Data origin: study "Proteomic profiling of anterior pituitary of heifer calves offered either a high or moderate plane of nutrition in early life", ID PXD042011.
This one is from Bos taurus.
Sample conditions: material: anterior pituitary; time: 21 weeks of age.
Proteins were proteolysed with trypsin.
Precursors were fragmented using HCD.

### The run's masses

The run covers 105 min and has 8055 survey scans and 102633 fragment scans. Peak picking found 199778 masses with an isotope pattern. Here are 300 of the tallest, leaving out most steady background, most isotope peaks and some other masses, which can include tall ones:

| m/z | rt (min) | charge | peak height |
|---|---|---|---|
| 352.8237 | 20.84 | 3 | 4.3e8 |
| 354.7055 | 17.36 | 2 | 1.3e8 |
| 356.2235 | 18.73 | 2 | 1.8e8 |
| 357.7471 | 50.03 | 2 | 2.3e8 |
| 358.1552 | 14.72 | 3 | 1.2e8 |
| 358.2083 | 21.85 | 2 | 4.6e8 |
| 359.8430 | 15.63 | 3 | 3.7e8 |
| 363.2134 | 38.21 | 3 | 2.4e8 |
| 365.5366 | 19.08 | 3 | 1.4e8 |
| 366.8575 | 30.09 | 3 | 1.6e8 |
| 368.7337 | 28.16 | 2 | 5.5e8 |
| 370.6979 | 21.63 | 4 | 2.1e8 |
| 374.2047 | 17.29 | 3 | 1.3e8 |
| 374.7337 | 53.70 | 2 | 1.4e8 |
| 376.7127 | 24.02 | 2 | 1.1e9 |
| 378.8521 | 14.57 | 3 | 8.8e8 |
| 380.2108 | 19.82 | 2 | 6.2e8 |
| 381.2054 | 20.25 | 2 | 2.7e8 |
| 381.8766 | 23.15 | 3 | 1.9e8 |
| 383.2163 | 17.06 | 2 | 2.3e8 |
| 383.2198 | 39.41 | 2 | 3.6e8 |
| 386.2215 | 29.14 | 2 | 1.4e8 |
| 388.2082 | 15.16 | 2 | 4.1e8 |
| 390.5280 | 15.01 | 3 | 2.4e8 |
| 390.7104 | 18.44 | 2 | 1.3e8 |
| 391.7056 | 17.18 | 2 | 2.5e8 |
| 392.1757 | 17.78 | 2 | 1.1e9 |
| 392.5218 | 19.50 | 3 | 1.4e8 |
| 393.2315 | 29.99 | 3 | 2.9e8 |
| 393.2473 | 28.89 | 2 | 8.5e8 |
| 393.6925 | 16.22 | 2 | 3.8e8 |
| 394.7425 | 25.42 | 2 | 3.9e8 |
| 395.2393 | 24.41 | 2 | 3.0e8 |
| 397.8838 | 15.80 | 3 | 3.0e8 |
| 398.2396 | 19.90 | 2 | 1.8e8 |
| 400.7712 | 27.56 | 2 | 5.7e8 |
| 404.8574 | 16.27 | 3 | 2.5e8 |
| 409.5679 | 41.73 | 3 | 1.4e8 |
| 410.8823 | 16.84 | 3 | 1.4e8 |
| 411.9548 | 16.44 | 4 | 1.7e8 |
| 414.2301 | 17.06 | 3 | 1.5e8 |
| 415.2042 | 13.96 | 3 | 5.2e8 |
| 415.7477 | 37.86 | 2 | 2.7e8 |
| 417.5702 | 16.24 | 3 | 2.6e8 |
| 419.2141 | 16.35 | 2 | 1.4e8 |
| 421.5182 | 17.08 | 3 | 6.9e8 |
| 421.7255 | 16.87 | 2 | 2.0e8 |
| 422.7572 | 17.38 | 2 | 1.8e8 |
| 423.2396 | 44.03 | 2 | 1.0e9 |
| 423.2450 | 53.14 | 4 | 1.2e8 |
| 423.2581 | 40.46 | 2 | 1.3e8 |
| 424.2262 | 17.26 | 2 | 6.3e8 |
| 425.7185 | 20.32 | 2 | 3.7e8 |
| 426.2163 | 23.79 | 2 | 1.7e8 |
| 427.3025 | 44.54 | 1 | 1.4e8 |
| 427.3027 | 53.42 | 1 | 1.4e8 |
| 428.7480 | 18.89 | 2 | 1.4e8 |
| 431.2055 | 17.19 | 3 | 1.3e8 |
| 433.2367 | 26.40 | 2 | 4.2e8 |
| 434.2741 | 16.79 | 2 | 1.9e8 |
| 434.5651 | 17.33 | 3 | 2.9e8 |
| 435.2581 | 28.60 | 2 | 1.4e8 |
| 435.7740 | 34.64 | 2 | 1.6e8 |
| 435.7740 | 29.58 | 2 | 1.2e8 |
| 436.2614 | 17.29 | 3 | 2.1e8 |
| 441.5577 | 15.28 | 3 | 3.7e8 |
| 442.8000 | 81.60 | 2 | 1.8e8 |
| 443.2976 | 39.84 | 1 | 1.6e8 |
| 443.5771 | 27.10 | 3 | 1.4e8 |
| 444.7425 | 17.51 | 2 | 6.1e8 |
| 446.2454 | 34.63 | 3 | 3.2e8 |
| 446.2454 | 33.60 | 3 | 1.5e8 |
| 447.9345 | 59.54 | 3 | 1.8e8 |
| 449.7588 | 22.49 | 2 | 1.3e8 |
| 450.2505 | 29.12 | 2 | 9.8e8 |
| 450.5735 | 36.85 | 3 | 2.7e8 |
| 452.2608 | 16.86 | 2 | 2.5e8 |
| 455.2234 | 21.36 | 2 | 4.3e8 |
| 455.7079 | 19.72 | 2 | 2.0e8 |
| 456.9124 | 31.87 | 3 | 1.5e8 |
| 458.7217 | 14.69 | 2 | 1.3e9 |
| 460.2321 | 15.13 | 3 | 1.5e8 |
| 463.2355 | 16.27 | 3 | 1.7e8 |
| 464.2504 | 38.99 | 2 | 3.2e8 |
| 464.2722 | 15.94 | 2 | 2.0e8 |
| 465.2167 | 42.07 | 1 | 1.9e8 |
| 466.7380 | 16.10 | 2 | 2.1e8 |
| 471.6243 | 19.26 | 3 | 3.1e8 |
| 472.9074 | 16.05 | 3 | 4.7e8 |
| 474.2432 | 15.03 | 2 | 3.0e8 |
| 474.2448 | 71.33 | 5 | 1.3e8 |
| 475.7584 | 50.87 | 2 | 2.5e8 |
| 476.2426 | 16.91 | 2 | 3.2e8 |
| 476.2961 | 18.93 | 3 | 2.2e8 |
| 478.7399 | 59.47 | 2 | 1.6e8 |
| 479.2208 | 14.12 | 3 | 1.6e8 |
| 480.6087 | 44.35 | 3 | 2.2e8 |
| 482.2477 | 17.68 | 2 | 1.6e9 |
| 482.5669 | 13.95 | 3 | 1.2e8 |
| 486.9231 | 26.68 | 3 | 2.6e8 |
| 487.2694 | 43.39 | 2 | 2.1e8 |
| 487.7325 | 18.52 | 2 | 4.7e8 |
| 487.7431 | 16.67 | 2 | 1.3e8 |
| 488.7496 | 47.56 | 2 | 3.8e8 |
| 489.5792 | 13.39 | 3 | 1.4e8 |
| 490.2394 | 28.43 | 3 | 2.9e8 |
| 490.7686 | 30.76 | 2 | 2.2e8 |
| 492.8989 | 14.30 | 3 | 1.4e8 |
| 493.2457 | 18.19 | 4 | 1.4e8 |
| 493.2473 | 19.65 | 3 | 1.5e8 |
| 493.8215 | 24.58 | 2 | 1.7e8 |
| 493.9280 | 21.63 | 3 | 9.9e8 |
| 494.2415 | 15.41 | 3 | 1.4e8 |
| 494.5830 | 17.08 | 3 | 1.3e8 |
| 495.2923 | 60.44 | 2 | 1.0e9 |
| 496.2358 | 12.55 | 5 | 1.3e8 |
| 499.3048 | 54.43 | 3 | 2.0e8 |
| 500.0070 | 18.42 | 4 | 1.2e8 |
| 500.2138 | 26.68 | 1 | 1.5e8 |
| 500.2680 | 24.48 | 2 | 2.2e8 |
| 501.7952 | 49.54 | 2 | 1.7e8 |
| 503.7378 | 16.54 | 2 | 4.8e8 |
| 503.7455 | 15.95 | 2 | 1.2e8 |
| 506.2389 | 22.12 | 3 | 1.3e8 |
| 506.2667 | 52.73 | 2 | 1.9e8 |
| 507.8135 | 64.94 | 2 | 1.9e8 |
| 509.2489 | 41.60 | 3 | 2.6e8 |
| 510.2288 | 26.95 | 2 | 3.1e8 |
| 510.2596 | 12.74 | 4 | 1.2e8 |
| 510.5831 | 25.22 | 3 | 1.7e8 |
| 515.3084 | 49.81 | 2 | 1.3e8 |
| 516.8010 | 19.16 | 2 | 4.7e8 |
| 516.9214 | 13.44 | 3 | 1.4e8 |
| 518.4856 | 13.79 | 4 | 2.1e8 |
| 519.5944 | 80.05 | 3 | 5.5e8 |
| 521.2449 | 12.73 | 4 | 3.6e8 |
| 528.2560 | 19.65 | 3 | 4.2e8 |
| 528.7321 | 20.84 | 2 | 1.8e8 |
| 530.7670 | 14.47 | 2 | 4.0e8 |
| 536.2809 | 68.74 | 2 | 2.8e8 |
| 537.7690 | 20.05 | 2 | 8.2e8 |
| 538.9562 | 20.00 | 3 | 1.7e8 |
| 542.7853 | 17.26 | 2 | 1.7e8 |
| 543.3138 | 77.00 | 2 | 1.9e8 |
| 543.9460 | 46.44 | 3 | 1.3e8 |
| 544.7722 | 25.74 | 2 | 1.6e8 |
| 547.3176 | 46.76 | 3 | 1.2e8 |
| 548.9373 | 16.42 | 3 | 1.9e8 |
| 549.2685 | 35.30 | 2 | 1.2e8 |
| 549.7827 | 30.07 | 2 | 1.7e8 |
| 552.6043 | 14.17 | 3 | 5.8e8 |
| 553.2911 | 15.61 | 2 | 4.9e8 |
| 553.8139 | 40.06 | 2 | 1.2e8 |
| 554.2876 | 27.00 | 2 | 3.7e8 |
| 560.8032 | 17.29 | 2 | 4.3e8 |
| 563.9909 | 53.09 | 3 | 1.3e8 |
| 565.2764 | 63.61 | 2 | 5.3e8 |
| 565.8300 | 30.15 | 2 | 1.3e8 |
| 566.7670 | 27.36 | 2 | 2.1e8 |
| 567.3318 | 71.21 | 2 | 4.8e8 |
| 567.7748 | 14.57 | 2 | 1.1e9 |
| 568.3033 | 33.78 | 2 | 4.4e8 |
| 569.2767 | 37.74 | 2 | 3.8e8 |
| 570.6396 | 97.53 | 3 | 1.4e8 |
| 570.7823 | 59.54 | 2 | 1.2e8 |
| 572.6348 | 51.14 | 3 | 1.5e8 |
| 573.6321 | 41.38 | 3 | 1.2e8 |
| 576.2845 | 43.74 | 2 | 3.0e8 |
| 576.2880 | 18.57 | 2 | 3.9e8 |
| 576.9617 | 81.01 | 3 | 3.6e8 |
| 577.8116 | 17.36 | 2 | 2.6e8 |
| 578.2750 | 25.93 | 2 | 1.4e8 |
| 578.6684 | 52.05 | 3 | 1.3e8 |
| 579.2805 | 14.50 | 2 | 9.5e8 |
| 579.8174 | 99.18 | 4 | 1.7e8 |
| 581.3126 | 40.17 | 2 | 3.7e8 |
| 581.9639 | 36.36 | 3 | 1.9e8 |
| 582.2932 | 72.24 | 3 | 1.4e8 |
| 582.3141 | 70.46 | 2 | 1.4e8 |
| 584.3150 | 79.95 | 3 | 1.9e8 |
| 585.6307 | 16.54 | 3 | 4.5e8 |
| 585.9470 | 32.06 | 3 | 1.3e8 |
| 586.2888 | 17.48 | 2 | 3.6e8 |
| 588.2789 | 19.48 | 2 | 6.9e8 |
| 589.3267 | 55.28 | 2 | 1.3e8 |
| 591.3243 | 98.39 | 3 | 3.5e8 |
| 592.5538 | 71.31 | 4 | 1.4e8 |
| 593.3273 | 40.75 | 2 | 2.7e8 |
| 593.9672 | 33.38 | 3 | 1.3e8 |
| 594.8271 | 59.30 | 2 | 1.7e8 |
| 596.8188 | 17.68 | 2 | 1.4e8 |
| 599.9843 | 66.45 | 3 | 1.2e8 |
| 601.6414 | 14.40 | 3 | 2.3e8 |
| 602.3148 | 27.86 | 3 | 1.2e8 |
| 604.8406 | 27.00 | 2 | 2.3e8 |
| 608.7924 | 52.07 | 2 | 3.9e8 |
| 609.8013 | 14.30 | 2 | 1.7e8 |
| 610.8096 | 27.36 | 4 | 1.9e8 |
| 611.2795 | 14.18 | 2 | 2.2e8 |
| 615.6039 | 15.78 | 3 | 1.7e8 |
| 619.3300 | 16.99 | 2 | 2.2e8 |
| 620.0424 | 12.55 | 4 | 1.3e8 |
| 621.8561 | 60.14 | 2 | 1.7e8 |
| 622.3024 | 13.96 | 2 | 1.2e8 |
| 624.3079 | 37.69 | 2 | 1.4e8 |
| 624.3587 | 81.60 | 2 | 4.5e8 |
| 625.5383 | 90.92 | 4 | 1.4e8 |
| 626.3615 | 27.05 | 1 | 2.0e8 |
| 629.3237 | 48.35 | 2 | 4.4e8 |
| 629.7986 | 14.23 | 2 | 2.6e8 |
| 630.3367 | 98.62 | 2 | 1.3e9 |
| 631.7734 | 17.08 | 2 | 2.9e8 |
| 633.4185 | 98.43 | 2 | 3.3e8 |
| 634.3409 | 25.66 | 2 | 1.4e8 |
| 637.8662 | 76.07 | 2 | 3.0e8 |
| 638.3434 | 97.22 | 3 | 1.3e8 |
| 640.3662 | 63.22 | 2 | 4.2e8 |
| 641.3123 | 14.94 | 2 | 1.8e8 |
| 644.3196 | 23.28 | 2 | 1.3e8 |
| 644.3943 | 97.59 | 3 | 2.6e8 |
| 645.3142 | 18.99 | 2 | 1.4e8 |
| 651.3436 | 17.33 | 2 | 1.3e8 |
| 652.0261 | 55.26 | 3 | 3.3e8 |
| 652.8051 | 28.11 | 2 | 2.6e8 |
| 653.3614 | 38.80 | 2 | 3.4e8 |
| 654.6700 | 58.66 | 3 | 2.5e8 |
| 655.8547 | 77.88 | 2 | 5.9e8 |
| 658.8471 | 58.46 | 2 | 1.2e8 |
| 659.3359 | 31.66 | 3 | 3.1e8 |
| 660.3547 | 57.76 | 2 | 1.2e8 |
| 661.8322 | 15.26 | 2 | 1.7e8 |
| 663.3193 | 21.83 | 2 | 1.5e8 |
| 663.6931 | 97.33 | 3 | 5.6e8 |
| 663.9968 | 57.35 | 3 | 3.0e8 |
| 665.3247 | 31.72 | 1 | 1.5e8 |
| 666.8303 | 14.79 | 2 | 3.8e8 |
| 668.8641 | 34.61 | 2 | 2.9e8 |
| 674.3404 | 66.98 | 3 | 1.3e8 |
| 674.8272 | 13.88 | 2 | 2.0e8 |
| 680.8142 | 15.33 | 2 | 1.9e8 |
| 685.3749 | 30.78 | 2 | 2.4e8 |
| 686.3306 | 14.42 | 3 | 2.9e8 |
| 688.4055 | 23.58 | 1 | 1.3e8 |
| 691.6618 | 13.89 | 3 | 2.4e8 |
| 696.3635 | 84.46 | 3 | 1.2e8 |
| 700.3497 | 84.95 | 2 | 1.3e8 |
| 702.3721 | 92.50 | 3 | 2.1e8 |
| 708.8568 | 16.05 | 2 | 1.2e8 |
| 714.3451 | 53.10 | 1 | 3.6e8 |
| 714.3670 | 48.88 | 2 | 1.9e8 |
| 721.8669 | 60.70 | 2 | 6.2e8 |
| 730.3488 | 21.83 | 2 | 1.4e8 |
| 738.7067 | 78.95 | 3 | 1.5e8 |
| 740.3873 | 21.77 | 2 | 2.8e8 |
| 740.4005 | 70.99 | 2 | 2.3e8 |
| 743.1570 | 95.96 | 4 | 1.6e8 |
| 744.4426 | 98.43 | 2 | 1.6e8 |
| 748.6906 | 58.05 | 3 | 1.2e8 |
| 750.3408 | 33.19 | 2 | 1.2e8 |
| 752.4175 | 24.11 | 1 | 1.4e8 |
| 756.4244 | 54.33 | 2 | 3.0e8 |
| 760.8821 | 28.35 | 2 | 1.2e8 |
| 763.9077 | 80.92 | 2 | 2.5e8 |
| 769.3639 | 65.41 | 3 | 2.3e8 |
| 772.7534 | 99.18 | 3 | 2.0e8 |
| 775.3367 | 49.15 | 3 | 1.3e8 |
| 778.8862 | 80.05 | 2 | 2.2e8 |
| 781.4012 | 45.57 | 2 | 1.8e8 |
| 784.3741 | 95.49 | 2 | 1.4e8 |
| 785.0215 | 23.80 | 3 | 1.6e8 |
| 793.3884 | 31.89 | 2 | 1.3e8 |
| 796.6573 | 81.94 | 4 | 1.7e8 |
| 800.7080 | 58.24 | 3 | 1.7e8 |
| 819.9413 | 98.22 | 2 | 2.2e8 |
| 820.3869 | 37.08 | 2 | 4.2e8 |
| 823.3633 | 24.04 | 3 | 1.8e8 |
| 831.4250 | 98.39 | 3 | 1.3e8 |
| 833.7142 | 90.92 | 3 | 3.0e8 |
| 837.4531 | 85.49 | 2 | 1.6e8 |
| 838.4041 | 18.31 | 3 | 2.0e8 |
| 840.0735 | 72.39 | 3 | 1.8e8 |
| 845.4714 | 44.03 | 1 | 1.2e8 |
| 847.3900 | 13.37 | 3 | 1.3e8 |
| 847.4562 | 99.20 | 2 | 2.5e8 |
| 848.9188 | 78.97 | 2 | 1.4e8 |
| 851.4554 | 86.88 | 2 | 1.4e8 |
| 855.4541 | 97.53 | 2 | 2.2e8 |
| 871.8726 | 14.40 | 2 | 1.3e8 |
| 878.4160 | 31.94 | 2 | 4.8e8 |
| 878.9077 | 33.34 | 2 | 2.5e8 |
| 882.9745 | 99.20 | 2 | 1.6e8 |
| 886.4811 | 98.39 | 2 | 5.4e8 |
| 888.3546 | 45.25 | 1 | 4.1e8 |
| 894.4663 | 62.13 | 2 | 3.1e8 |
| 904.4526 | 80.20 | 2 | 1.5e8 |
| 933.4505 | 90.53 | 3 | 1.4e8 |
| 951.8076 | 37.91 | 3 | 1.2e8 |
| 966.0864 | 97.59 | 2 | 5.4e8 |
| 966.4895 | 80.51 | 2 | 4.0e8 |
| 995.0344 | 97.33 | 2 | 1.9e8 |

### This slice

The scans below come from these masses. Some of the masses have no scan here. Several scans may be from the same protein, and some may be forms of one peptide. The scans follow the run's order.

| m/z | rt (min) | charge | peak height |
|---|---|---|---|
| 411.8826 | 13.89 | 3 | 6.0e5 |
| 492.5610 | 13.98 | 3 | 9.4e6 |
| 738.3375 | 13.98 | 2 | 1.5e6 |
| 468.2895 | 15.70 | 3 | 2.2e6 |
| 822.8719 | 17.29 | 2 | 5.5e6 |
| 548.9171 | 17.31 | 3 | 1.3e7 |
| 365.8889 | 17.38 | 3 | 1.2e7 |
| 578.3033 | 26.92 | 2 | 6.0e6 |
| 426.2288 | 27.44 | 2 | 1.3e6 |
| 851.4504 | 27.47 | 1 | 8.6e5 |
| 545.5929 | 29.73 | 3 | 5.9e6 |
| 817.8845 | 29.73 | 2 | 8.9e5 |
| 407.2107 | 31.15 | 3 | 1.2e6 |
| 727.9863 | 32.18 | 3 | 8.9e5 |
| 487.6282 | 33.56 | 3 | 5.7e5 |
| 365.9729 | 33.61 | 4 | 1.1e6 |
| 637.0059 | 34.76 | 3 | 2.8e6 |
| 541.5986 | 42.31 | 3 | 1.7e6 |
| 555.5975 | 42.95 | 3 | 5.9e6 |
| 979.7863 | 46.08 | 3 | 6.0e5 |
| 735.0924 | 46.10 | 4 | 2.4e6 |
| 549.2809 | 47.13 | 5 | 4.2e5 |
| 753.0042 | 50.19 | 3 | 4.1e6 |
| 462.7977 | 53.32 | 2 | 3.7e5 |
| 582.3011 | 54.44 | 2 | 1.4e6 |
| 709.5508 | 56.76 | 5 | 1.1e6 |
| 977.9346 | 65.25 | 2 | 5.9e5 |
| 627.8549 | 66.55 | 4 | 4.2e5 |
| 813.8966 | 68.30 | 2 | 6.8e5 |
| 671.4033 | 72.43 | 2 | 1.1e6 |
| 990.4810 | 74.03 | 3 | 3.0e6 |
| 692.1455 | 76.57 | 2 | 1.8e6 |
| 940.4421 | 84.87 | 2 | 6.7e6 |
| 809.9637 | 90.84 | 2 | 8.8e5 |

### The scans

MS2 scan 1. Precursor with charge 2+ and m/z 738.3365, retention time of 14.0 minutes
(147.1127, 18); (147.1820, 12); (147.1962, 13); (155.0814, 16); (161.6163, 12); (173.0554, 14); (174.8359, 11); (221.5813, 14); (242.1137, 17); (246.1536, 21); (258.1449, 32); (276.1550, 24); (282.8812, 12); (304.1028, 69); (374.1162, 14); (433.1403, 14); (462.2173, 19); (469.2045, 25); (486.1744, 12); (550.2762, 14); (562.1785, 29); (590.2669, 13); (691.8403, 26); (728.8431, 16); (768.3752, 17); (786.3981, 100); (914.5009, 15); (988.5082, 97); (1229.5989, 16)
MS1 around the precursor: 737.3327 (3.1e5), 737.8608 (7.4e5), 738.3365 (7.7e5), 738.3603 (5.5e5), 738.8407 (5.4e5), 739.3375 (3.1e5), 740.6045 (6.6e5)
Assignment: MGDEEKPVGAGEEK (prob. 0.99)
Protein: Threonine--tRNA ligase 1, cytoplasmic (TARS1, Q3ZBV8)
Ions assigned:
147.11	y1
276.16	y2
462.22	y4
590.27	y6
786.40	y8
914.50	y9
433.14	b4
562.18	b5
258.14	y2-H2O
768.38	y8-H2O
374.12	int DEE

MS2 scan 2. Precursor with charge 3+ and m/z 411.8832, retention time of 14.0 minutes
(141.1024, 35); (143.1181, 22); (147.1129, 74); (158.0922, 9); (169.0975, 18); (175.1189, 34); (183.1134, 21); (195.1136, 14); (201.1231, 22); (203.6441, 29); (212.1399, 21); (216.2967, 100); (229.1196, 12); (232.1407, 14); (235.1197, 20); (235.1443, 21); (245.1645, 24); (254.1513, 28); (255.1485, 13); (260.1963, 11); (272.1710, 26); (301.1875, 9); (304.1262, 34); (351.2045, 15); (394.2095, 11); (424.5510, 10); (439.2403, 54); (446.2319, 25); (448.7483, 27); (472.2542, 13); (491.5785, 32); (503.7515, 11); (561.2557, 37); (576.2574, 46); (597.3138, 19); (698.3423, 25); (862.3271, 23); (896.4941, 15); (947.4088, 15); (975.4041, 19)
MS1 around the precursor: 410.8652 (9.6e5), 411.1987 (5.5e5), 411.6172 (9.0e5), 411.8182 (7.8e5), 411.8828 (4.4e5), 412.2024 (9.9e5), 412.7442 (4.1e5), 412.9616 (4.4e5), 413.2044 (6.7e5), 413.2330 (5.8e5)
Assignment: RPGAGPPEAEPR (prob. 0.90)
Protein: MAPK8IP1 protein (MAPK8IP1, A5D7U7)
Ions assigned:
175.12	y1
272.17	y2
472.25	y4
698.34	y6
439.24	b5
158.09	y1-NH3
255.15	y2-NH3

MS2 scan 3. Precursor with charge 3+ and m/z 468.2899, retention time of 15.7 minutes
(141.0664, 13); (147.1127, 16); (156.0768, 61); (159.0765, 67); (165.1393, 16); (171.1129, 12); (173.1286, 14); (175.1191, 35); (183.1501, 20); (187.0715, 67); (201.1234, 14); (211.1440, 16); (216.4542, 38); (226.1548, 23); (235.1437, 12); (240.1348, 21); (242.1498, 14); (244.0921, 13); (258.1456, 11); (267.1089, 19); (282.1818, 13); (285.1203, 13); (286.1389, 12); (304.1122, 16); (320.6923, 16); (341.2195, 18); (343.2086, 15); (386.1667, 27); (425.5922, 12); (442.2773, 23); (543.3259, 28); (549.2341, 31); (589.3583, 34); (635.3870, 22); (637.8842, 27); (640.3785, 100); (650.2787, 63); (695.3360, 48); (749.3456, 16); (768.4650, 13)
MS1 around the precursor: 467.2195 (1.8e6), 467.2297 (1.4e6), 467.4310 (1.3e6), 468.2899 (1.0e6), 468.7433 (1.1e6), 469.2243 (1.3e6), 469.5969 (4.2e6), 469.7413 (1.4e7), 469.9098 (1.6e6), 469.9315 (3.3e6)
Assignment: KPPLAQKPTVAPR (prob. 0.99)
Protein: Huntingtin-interacting protein 1-related protein (HIP1R, A0AAA9TRR7)
Ions assigned:
175.12	y1
343.21	y3
442.28	y4
543.33	y5
640.38	y6
320.69	y6++
589.36	y11++
637.88	y12++
425.59	y12+++
226.15	b2
635.39	b6
282.18	int PLA

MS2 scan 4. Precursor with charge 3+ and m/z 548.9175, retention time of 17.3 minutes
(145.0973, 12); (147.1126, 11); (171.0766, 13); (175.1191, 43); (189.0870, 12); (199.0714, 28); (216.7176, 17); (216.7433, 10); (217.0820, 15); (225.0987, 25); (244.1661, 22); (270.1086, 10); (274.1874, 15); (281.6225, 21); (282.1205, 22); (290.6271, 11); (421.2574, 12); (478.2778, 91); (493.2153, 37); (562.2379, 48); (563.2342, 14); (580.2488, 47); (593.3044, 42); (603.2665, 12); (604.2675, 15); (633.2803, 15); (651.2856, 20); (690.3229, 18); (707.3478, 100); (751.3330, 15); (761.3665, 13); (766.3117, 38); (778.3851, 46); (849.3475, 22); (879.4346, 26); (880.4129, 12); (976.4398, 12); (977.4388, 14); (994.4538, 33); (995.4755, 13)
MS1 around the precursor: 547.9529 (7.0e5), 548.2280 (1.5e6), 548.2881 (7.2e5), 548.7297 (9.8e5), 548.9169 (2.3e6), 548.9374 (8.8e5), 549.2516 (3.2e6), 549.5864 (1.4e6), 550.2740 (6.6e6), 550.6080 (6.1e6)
Assignment: HSGPNSADTANDGFVR (prob. 0.99)
Protein: Heterogeneous nuclear ribonucleoprotein F (HNRNPF, Q5E9J1)
Ions assigned:
175.12	y1
274.19	y2
421.26	y3
478.28	y4
593.30	y5
707.35	y6
778.39	y7
879.43	y8
994.45	y9
225.10	b2
282.12	b3
493.22	b5
580.25	b6
290.63	b6++
651.29	b7
766.31	b8
690.32	y6-NH3
977.44	y9-NH3
562.24	b6-H2O
281.62	b6-H2O++
633.28	b7-H2O
849.35	b9-H2O
189.09	int DT-CO
199.07	int DT-H2O
217.08	int DT

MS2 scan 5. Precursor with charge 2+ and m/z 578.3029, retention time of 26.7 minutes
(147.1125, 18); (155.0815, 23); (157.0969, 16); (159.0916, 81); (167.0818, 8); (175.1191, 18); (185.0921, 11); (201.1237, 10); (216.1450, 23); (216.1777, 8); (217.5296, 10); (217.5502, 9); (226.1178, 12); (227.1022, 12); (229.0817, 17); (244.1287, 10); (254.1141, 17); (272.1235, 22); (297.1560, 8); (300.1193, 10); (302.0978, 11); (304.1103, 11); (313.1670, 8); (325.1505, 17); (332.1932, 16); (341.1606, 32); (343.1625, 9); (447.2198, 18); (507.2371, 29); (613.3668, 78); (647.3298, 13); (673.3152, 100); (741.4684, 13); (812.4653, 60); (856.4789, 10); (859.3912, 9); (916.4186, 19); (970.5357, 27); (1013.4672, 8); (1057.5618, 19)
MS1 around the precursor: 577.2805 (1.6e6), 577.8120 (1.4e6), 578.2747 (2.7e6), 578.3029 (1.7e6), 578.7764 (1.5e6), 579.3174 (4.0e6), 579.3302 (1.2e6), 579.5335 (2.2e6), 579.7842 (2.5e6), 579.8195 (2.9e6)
Assignment: [Acetyl]-ADADKPEVLR (prob. 0.99)
Protein: Myelin expression factor 2 (MYEF2, A0A3Q1MNB8)
Ions assigned:
175.12	y1
613.37	y5
741.47	y6
229.08	b2
300.12	b3
272.12	b5++
Further peaks fit a co-eluting peptide: AAPGWPEDGAGK (2+), giving y1 147.11, b4 297.16, y4 332.19, y5 447.22, y7 673.32, y8 859.39, y9 916.42, y10 1013.47

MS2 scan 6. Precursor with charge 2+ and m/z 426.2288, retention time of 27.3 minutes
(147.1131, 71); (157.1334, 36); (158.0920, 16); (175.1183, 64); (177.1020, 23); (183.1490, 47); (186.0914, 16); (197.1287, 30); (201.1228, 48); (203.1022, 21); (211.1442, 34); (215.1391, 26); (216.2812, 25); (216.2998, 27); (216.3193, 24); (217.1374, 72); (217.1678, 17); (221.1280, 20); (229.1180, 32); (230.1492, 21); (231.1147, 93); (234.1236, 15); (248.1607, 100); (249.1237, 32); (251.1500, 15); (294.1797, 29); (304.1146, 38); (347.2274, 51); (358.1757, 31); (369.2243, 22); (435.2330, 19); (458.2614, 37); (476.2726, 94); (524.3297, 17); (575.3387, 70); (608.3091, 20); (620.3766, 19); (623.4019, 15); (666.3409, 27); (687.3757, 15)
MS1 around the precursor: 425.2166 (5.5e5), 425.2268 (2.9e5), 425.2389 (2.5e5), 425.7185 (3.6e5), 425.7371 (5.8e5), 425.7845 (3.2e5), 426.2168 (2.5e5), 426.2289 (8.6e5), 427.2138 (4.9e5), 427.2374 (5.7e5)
Assignment: FEVEVTK (prob. 0.90)
Protein: Dynein axonemal heavy chain 8 (DNAH8, E1B9R5)
Ions assigned:
147.11	y1
248.16	y2
347.23	y3
476.27	y4
575.34	y5
230.15	y2-H2O
458.26	y4-H2O
358.18	b3-H2O
249.12	a2

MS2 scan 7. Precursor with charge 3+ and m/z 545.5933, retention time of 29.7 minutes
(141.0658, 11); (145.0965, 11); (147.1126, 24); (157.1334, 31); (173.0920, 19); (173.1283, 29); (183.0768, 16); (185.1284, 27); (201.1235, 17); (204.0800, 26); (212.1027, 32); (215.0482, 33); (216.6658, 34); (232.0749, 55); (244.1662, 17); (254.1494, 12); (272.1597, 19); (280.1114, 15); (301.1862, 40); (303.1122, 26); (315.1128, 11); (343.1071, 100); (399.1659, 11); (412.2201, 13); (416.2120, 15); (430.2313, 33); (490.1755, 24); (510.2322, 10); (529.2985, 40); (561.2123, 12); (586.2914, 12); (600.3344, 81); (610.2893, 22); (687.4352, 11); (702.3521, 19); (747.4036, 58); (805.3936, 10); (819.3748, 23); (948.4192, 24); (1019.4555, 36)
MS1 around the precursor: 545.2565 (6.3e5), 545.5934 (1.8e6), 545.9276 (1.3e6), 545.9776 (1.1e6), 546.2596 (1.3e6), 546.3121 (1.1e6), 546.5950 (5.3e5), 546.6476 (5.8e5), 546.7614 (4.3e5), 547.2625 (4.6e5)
Assignment: AC[Carbamidomethyl]ALSIAESC[Carbamidomethyl]RPGDK (prob. 0.99)
Protein: Succinate dehydrogenase [ubiquinone] flavoprotein subunit, mitochondrial (SDHA, P31039)
Ions assigned:
147.11	y1
416.21	y4
819.37	y7
948.42	y8
1019.46	y9
510.23	y9++
702.35	y13++
232.07	b2
303.11	b3
204.08	a2
254.15	int ALS-H2O
272.16	int ALS

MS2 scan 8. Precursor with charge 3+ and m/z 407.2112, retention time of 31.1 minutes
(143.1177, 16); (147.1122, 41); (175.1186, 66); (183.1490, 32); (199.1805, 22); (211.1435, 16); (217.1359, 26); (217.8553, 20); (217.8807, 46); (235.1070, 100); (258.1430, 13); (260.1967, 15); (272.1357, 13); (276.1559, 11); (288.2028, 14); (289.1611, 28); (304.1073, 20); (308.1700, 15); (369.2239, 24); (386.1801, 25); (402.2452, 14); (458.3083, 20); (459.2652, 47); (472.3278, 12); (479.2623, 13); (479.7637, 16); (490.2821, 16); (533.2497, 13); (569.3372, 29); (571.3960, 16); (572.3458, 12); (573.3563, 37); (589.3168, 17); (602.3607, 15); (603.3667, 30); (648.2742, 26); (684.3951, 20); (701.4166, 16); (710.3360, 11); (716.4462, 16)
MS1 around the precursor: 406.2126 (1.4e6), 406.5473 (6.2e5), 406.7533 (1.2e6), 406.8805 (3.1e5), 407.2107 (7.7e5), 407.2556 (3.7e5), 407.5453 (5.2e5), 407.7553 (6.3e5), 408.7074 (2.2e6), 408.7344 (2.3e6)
Assignment: DFGRGDIGINR (prob. 0.99)
Protein: Myelin expression factor 2 (MYEF2, A0A3Q1MNB8)
Ions assigned:
175.12	y1
289.16	y2
402.25	y3
459.27	y4
572.35	y5
479.26	y9++
533.25	b5
648.27	b6
272.14	y2-NH3
235.11	a2
386.18	int GRGD

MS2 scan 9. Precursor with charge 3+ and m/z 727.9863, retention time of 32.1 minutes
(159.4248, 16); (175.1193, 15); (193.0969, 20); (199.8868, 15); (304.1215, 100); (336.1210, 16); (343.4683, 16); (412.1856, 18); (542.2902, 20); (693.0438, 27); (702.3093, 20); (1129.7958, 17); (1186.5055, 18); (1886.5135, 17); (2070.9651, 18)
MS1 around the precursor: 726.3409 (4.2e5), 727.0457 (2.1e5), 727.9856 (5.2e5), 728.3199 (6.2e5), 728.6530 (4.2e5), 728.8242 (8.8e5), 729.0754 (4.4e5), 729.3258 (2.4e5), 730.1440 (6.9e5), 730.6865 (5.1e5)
Assignment: YGDGEFTVQSTTGHC[Carbamidomethyl]VHMR (prob. 0.60); else none of these (prob. 0.40)
Protein: Heterogeneous nuclear ribonucleoprotein F (HNRNPF, Q5E9J1), if the peptide is right
Ions assigned:
175.12	y1
542.29	y4
702.31	y5
336.12	b3
193.10	a2

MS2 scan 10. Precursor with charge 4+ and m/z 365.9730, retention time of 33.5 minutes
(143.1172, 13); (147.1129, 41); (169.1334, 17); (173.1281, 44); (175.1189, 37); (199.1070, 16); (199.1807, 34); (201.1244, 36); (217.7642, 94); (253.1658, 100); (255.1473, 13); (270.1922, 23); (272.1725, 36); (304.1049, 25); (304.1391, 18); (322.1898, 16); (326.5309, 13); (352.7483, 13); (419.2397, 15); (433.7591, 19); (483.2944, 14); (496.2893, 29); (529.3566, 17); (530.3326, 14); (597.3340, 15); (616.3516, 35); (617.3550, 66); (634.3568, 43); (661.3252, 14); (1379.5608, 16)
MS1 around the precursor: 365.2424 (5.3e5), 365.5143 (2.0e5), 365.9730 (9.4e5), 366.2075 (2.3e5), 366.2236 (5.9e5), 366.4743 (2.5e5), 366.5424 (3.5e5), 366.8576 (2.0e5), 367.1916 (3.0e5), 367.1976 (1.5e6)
Assignment: LRPEVLRPEVPR (prob. 0.99)
Protein: Caspase-9 (CASP9, E1BNU2)
Ions assigned:
175.12	y1
272.17	y2
597.33	y5
433.76	y7++
483.29	y8++
270.19	b2
496.29	b4
255.15	y2-NH3
253.17	b2-NH3

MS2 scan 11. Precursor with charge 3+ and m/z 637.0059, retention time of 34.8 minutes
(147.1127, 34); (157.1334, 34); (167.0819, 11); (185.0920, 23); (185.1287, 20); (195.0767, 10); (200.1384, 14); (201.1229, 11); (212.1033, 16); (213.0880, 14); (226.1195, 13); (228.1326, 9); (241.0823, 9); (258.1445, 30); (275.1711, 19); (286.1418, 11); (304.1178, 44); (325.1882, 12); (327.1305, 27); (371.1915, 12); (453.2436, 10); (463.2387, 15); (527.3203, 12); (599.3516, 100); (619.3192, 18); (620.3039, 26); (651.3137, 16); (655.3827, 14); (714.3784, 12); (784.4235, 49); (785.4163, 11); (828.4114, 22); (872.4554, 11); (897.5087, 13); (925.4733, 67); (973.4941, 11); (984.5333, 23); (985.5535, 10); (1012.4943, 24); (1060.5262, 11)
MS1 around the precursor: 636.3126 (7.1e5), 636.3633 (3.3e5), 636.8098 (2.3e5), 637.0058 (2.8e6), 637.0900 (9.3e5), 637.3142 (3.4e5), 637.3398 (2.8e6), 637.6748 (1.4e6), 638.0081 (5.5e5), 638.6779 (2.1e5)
Assignment: KVGELQELSPNDPQVQK (prob. 0.99)
Protein: Cystatin E/M (CST6, Q5DPW9)
Ions assigned:
147.11	y1
275.17	y2
599.35	y5
714.38	y6
828.41	y7
925.47	y8
463.24	y8++
1012.49	y9
527.32	b5
655.38	b6
784.42	b7
897.51	b8
984.53	b9
258.14	y2-NH3
167.08	int SP-H2O
185.09	int SP
200.14	int QV-CO
201.12	int LS
212.10	int PN
213.09	int DP
226.12	int PQ
228.13	int QV
286.14	int VGE
325.19	int PQV
327.13	int PND
371.19	int ELQ
453.24	int PQVQ
651.31	int PNDPQV

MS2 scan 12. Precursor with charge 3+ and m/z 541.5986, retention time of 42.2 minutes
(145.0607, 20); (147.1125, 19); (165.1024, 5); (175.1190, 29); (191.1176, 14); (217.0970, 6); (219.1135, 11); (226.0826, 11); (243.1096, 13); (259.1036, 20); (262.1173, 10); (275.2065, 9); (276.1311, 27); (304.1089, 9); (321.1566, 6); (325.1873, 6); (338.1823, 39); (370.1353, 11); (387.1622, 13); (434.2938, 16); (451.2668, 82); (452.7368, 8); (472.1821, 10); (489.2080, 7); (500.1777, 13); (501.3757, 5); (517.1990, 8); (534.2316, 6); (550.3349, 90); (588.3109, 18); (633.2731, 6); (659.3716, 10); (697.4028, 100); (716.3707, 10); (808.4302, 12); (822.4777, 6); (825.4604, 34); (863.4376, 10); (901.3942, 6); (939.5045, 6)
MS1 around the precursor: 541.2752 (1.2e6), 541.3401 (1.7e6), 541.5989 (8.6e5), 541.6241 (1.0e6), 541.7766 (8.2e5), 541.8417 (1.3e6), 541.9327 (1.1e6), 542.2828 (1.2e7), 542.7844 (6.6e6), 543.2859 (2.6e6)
Assignment: FNLTFVSHDGDDKK (prob. 0.70); else none of these (prob. 0.30)
Protein: Threonine--tRNA ligase 1, cytoplasmic (TARS1, Q3ZBV8), if the peptide is right
Ions assigned:
147.11	y1
275.21	y2
901.39	y8
262.12	b2
Further peaks fit a co-eluting peptide: SGNQFVLYR (2+), giving b2 145.06, y1 175.12, b3 259.10, y2 338.18, b4 387.16, y3 451.27, b5 534.23, y4 550.33, y5 697.40, y6 825.46, y7 939.50

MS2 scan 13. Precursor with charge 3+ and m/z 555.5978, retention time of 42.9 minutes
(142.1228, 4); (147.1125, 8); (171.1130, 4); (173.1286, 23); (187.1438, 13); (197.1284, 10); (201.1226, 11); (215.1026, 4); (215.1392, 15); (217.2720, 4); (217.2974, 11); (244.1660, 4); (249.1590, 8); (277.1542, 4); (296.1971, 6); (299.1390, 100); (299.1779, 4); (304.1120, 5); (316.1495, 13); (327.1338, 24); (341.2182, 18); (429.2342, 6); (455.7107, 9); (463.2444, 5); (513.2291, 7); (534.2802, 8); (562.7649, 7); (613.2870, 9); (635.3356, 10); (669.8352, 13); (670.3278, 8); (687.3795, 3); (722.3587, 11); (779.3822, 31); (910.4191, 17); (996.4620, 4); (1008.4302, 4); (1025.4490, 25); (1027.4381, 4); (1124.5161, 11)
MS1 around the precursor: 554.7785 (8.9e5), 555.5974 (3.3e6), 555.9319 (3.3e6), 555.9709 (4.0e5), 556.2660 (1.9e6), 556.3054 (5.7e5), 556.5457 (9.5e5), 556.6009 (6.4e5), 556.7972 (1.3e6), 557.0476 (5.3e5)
Assignment: YYLTVDMGSTAC[Carbamidomethyl]RK (prob. 0.99)
Protein: Cystatin E/M (CST6, Q5DPW9)
Ions assigned:
147.11	y1
463.24	y3
534.28	y4
635.34	y5
722.36	y6
779.38	y7
910.42	y8
455.71	y8++
1025.45	y9
513.23	y9++
1124.52	y10
562.76	y10++
613.29	y11++
669.84	y12++
327.13	b2
1008.43	y9-NH3
299.14	a2
173.13	int TV-CO
187.14	int LT-CO
197.13	int LT-H2O
201.12	int TV
215.10	int VD
215.14	int LT
249.16	int YL-CO
277.15	int YL
316.15	int TVD
429.23	int LTVD

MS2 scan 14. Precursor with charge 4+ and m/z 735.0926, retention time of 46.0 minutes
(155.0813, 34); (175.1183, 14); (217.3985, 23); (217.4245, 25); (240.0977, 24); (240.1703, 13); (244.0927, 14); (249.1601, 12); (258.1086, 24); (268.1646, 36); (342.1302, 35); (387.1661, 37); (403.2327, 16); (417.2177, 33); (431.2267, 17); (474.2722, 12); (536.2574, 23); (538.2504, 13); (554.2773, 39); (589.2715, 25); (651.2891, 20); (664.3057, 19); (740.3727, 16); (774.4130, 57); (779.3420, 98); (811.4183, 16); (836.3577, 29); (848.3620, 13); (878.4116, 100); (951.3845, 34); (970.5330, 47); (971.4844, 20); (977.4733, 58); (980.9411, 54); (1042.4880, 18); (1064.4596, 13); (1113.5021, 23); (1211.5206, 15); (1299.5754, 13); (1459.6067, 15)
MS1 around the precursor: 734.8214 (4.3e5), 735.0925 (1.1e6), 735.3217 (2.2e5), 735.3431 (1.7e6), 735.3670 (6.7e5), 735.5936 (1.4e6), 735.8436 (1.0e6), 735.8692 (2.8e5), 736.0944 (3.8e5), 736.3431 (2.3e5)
Assignment: HVNGQDQVVPGLYAC[Carbamidomethyl]GEAAC[Carbamidomethyl]ASVHGANR (prob. 0.99)
Protein: a variant or close relative of Succinate dehydrogenase [ubiquinone] flavoprotein subunit, mitochondrial (SDHA, P31039)
Ions assigned:
175.12	y1
417.22	y4
554.28	y5
740.37	y7
811.42	y8
1042.49	y10
1113.50	y11
1299.58	y13
1459.61	y14
980.94	y19++
536.26	b5
651.29	b6
779.34	b7
878.41	b8
977.47	b9
155.08	int PG
240.10	int GEA-H2O
244.09	int QD
258.11	int GEA
268.16	int PGL
431.23	int PGLY

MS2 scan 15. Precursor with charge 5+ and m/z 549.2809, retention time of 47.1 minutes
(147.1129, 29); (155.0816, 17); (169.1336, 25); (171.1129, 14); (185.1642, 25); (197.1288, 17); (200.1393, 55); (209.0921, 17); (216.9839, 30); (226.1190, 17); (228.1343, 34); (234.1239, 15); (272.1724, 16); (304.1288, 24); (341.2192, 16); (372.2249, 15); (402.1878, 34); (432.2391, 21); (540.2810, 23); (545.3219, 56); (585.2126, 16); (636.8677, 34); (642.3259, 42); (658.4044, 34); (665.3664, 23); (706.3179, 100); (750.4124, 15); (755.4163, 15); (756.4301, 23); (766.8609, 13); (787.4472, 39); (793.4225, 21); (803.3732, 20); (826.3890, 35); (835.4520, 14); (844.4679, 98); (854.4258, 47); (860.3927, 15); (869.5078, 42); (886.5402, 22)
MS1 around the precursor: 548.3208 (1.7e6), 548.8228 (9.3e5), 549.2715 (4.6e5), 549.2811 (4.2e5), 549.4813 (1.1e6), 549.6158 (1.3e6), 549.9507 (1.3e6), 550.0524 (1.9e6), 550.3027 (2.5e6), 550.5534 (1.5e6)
Assignment: KKPDYLPYVEDESVDDLAQHKPR (prob. 0.60); else none of these (prob. 0.40)
Protein: Spliceosome associated factor 1, recruiter of U4/U6.U5 tri-snRNP (SART1, F1MZ21), if the peptide is right
Ions assigned:
272.17	y2
540.28	y9++

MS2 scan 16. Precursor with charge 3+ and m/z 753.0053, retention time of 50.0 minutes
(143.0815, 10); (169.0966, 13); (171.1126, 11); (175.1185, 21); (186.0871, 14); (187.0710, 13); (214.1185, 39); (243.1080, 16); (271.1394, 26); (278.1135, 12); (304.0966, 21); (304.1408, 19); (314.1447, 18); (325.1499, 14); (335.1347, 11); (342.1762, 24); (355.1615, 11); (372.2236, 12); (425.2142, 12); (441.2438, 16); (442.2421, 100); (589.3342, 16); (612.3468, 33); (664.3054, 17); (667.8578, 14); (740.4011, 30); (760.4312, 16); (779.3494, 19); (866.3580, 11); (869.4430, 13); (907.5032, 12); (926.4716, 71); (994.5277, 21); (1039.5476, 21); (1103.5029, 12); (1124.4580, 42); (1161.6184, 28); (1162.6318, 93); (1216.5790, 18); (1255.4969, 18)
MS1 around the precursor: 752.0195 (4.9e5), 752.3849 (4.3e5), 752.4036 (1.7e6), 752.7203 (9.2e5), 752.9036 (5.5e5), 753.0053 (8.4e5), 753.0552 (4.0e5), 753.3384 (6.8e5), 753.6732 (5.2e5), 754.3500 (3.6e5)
Assignment: AAQVAVANYNMGSNSDYYYR (prob. 0.90)
Protein: Cystatin E/M (CST6, Q5DPW9)
Ions assigned:
175.12	y1
664.31	y4
866.36	y6
1124.46	y9
1255.50	y10
143.08	b2
271.14	b3
441.24	b5

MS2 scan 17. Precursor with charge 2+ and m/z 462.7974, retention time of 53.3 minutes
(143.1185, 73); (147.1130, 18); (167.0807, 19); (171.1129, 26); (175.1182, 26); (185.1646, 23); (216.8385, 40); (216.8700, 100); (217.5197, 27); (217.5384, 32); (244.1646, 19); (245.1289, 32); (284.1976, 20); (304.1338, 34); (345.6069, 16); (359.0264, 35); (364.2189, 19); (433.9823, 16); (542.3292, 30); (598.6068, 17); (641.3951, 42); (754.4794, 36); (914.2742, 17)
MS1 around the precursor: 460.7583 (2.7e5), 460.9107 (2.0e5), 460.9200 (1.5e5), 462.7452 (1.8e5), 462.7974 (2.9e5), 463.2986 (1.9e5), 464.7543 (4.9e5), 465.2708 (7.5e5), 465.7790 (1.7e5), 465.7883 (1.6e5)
Assignment: GLLVLQGPK (prob. 0.99)
Protein: Cytochrome P450, family 4, subfamily B, polypeptide 1 (CYP4B1, Q148E6)
Ions assigned:
147.11	y1
244.16	y2
542.33	y5
641.40	y6
754.48	y7
171.11	b2
284.20	b3
143.12	a2

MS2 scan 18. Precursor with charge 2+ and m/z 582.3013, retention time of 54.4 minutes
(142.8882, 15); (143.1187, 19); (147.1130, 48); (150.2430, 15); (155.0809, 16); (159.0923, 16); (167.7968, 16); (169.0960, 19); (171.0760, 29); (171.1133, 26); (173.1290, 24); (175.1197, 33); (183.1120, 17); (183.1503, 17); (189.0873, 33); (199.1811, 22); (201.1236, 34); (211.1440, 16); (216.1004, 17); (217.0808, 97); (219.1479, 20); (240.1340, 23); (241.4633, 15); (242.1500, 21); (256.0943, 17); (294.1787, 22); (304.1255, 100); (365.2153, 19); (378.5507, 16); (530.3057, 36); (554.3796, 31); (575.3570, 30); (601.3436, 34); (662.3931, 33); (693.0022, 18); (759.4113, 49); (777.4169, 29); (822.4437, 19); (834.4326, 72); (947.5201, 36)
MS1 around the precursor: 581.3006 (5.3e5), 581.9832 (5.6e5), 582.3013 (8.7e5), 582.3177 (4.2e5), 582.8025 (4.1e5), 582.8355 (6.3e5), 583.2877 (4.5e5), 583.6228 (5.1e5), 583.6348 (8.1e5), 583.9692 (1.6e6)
Assignment: TDLGDSPLAFK (prob. 0.99)
Protein: Sortilin-related receptor (SORL1, A0AAA9TD06)
Ions assigned:
147.11	y1
294.18	y2
365.22	y3
575.36	y5
662.39	y6
777.42	y7
834.43	y8
947.52	y9
217.08	b2
759.41	y7-H2O
189.09	a2
143.12	int LG-CO
171.11	int LG
183.15	int PL-CO
211.14	int PL

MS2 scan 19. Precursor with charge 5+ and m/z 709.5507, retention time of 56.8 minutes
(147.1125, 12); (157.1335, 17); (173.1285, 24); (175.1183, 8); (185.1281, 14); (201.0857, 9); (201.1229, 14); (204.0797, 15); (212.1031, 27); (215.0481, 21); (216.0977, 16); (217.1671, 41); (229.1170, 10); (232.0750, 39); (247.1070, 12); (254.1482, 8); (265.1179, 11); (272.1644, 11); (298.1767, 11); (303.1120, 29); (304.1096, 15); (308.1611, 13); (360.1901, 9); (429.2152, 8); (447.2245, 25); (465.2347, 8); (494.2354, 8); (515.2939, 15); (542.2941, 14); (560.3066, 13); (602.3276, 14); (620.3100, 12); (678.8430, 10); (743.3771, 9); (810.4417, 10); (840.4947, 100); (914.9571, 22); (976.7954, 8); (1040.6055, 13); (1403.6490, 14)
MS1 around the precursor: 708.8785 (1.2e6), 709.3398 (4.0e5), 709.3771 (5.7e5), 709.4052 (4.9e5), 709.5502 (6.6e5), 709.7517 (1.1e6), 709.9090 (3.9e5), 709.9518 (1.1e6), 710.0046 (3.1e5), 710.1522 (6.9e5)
Against scan 7, this peptide measures about 1908.96 Da heavier. The peaks in common include scan 7's b2, b3 and y1.
Assignment: AC[Carbamidomethyl]ALSIAESC[Carbamidomethyl]RPGDKVPSIKPNAGEESVMNLDK (prob. 0.90)
Protein: Succinate dehydrogenase [ubiquinone] flavoprotein subunit, mitochondrial (SDHA, P31039)
Ions assigned:
147.11	y1
620.31	y5
360.19	y6++
1403.65	y13
914.96	y17++
743.38	y21+++
232.08	b2
303.11	b3
204.08	a2
298.18	int PSI

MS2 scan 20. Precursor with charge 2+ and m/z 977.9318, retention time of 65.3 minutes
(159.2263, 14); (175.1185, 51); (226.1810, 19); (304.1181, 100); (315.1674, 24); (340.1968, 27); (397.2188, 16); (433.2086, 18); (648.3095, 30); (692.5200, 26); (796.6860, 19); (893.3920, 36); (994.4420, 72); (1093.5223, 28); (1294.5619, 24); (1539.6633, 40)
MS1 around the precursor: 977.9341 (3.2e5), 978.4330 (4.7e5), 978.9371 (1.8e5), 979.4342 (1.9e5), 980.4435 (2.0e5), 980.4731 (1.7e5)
Assignment: LGGGMGGMNSVTGGMGMGLDR (prob. 0.90)
Protein: Myelin expression factor 2 (MYEF2, A0A3Q1MNB8)
Ions assigned:
175.12	y1
648.31	y6
893.39	y9
994.44	y10
1539.66	y16
315.17	int VTGG

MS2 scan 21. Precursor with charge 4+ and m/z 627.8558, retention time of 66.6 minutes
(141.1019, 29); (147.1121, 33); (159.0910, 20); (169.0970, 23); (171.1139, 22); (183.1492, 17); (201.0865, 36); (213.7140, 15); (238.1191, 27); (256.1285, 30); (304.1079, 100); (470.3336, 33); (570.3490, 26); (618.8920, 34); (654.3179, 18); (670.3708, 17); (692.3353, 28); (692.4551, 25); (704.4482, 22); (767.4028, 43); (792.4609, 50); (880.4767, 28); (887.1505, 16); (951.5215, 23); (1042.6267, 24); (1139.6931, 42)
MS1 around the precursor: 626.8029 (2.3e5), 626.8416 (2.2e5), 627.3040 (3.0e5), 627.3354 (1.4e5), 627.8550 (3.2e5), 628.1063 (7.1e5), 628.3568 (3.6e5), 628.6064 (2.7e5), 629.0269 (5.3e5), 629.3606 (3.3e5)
Assignment: TSSIHQLIAPASYPPIQPHPLIK (prob. 0.90)
Protein: Polyhomeotic homolog 3 (PHC3, E1BBZ3)
Ions assigned:
147.11	y1
470.33	y4
704.45	y6
1042.63	y9
1139.69	y10
570.35	y10++
654.32	b6
767.40	b7
880.48	b8
951.52	b9
238.12	int PAS-H2O
256.13	int PAS

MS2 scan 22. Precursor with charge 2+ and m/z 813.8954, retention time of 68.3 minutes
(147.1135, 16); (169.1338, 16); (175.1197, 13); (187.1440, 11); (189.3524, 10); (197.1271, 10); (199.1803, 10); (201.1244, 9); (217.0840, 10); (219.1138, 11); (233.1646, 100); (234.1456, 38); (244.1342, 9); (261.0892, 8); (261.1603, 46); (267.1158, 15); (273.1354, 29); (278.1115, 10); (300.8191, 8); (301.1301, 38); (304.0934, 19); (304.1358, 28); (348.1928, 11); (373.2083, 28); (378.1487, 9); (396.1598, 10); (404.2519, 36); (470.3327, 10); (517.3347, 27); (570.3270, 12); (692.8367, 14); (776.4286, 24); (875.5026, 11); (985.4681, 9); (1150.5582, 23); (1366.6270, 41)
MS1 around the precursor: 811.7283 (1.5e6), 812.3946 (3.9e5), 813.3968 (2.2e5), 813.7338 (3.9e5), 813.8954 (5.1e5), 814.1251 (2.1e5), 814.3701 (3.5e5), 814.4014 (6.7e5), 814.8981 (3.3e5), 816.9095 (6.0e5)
Assignment: FLSEDC[Carbamidomethyl]VC[Carbamidomethyl]VLGISK (prob. 0.99)
Protein: ATP-dependent 6-phosphofructokinase (PFKP, E1BCW3)
Ions assigned:
147.11	y1
234.15	y2
404.25	y4
517.33	y5
776.43	y7
875.50	y8
1150.56	y10
1366.63	y12
261.16	b2
348.19	b3
233.16	a2
201.12	int LS
217.08	int SE

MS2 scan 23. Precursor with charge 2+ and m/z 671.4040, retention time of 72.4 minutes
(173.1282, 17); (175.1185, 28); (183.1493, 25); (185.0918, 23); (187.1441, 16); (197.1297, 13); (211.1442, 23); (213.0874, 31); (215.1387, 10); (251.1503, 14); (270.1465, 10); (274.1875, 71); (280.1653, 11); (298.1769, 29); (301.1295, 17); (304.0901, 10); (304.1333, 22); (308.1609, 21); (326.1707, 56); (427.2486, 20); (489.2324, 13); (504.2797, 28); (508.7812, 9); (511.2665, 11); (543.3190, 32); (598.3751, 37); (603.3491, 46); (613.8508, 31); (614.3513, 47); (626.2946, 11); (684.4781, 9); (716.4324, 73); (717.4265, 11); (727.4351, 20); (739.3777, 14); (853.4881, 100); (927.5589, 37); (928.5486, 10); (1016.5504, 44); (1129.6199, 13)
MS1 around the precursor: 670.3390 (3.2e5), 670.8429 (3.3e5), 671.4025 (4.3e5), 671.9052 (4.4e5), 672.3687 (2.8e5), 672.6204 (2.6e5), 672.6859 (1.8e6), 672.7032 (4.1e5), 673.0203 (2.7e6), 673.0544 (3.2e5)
Assignment: ITTVSLLAPDALK (prob. 0.90)
Protein: Sortilin-related receptor (SORL1, A0AAA9TD06)
Ions assigned:
543.32	y5
614.35	y6
727.44	y7
927.56	y9
215.14	b2
197.13	b2-H2O
298.18	b3-H2O
187.14	a2

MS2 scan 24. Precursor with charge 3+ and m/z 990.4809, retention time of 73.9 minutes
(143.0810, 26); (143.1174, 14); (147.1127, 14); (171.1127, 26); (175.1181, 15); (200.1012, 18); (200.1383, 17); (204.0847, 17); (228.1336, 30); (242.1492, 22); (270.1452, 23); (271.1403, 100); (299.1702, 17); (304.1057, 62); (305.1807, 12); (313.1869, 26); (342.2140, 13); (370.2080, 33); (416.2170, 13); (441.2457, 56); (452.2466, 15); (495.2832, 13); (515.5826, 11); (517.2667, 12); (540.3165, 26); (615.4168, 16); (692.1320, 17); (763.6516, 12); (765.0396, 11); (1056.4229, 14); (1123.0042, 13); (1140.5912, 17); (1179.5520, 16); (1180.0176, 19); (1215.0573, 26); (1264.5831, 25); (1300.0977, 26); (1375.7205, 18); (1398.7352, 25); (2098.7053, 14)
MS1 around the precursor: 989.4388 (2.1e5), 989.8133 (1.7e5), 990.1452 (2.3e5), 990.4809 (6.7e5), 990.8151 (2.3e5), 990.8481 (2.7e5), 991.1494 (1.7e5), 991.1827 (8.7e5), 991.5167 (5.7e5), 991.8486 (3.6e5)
Assignment: AAQVAVANYNMGSNSDYYYRDITILR isolated at M+1 (prob. 0.90)
Protein: Cystatin E/M (CST6, Q5DPW9)
Ions assigned:
175.12	y1
615.42	y5
1375.72	y10
1179.55	y19++
1215.06	y20++
1264.58	y21++
1300.10	y22++
143.08	b2
271.14	b3
370.21	b4
441.25	b5
540.32	b6
342.21	a4
143.12	int VA-CO
171.11	int VA
200.10	int AQ
200.14	int QV-CO
228.13	int QV
242.15	int AVA
299.17	int AQV

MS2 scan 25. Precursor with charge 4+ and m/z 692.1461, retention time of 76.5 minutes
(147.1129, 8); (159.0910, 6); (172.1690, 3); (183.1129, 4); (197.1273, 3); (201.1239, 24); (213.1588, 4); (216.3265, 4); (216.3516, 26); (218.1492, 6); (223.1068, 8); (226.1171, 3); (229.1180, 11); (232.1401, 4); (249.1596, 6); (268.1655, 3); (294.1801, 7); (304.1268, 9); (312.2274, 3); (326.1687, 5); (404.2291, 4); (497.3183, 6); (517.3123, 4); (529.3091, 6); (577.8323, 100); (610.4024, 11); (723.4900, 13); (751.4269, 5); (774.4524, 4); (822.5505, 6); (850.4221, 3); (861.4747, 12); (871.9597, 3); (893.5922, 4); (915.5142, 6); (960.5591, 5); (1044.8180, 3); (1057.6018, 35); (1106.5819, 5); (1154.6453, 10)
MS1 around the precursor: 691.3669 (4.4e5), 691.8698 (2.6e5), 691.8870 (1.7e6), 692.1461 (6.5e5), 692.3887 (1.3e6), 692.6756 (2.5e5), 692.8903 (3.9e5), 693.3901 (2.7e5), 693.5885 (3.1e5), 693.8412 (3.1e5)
Assignment: RLNIIIVAEGAIDTQNKPITSEQIK isolated at M+1 (prob. 0.90)
Protein: ATP-dependent 6-phosphofructokinase (PFKP, E1BCW3)
Ions assigned:
147.11	y1
915.51	y8
871.96	y16++
497.32	b4
249.16	b4++
610.40	b5
723.49	b6
822.55	b7
893.59	b8
861.47	b16++

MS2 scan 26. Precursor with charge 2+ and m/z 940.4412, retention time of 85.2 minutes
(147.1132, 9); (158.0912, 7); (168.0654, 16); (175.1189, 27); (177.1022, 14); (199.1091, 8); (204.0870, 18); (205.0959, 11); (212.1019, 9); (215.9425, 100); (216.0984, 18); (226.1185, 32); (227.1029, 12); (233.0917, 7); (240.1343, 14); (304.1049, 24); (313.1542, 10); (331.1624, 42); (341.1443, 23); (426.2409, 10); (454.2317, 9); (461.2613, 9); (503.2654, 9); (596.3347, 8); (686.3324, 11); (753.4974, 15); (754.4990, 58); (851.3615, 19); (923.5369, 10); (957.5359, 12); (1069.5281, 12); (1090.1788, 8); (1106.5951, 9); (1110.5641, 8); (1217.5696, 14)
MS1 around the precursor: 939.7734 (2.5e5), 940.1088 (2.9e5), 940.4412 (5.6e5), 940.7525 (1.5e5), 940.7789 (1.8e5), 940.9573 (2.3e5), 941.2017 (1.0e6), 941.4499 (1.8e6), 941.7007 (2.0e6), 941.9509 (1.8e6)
Assignment: unidentified

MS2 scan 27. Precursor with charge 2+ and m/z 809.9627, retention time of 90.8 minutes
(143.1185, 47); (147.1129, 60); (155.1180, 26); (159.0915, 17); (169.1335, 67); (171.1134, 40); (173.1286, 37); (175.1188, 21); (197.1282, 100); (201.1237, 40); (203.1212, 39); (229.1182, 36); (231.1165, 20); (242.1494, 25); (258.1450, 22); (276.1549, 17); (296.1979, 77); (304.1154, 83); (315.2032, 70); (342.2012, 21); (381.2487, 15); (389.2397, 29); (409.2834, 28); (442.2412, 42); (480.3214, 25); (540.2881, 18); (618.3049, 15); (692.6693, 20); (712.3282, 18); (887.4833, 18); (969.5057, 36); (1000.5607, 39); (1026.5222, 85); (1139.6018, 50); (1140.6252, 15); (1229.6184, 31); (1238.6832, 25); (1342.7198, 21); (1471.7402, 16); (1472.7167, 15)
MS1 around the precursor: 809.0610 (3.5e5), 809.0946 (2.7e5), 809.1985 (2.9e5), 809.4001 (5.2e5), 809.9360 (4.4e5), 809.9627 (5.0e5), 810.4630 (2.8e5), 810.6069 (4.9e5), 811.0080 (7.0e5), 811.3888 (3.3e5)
Assignment: LAPVVLGPEELWPAK (prob. 0.90)
Protein: Caspase-9 (CASP9, E1BNU2)
Ions assigned:
147.11	y1
315.20	y3
969.51	y8
1026.52	y9
1139.60	y10
1238.68	y11
381.25	b4
480.32	b5
201.12	y2-NH3
296.20	int PVV
409.28	int PVVL
159.09	W immonium
Further peaks fit a co-eluting peptide: RGLDLQGFLNDLEK (2+), giving y2 276.15, y3 389.24, b4 442.24, b9 1000.56, b12 1342.72

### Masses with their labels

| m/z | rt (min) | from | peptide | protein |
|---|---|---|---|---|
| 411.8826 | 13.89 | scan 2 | RPGAGPPEAEPR | MAPK8IP1 |
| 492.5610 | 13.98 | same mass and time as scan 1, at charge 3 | MGDEEKPVGAGEEK | TARS1 |
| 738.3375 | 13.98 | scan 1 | MGDEEKPVGAGEEK | TARS1 |
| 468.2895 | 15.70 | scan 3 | KPPLAQKPTVAPR | HIP1R |
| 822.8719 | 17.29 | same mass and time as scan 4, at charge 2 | HSGPNSADTANDGFVR | HNRNPF |
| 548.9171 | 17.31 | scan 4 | HSGPNSADTANDGFVR | HNRNPF |
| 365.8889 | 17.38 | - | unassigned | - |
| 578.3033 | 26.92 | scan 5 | [Acetyl]-ADADKPEVLR | MYEF2 |
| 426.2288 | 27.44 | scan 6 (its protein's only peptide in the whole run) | FEVEVTK | DNAH8 (rests on one peptide) |
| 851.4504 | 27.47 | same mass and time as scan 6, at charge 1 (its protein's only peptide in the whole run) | FEVEVTK | DNAH8 (rests on one peptide) |
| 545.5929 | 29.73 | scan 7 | AC[Carbamidomethyl]ALSIAESC[Carbamidomethyl]RPGDK | SDHA |
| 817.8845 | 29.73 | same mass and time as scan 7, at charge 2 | AC[Carbamidomethyl]ALSIAESC[Carbamidomethyl]RPGDK | SDHA |
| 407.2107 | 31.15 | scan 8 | DFGRGDIGINR | MYEF2 |
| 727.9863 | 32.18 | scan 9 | YGDGEFTVQSTTGHC[Carbamidomethyl]VHMR (uncertain) | HNRNPF, if the peptide is right |
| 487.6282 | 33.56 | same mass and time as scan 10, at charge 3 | LRPEVLRPEVPR | CASP9 |
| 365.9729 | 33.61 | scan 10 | LRPEVLRPEVPR | CASP9 |
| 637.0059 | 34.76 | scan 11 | KVGELQELSPNDPQVQK | CST6 |
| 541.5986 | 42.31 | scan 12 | FNLTFVSHDGDDKK (uncertain) | TARS1, if the peptide is right |
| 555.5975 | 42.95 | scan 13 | YYLTVDMGSTAC[Carbamidomethyl]RK | CST6 |
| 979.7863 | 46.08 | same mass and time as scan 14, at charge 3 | HVNGQDQVVPGLYAC[Carbamidomethyl]GEAAC[Carbamidomethyl]ASVHGANR | a variant or close relative of SDHA |
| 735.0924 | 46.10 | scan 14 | HVNGQDQVVPGLYAC[Carbamidomethyl]GEAAC[Carbamidomethyl]ASVHGANR | a variant or close relative of SDHA |
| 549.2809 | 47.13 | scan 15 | KKPDYLPYVEDESVDDLAQHKPR (uncertain) | SART1, if the peptide is right |
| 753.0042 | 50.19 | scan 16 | AAQVAVANYNMGSNSDYYYR | CST6 |
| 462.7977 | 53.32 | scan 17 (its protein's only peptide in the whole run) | GLLVLQGPK | CYP4B1 (rests on one peptide) |
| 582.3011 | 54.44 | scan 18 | TDLGDSPLAFK | SORL1 |
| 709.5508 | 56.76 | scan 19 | AC[Carbamidomethyl]ALSIAESC[Carbamidomethyl]RPGDKVPSIKPNAGEESVMNLDK | SDHA |
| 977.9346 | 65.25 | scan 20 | LGGGMGGMNSVTGGMGMGLDR | MYEF2 |
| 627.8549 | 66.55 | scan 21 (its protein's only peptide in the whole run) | TSSIHQLIAPASYPPIQPHPLIK | PHC3 (rests on one peptide) |
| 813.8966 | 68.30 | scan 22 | FLSEDC[Carbamidomethyl]VC[Carbamidomethyl]VLGISK | PFKP |
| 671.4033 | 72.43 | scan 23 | ITTVSLLAPDALK | SORL1 |
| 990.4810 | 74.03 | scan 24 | AAQVAVANYNMGSNSDYYYRDITILR isolated at M+1 | CST6 |
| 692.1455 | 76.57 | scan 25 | RLNIIIVAEGAIDTQNKPITSEQIK isolated at M+1 | PFKP |
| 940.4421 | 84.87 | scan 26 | unassigned | - |
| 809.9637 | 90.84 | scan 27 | LAPVVLGPEELWPAK | CASP9 |

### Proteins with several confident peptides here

- Scans 5, 8 and 20: 3 peptides of Myelin expression factor 2 (MYEF2, A0A3Q1MNB8). These scans cover residues 2-11, 416-426 and 435-455 of its 576 residues.
- Scans 7, 14 and 19: 3 peptides of Succinate dehydrogenase [ubiquinone] flavoprotein subunit, mitochondrial (SDHA, P31039) or of its close relatives.
- Scans 10 and 27: 2 peptides of Caspase-9 (CASP9, E1BNU2). These scans cover residues 109-135 of its 423 residues.
- Scans 11, 13, 16 and 24: 4 peptides of Cystatin E/M (CST6, Q5DPW9). These scans cover residues 34-76 and 87-100 of its 149 residues.
- Scans 18 and 23: 2 peptides of Sortilin-related receptor (SORL1, A0AAA9TD06). These scans cover residues 1850-1860 and 2045-2057 of its 2240 residues.
- Scans 22 and 25: 2 peptides of ATP-dependent 6-phosphofructokinase (PFKP, E1BCW3). These scans cover residues 384-408 and 830-843 of its 909 residues.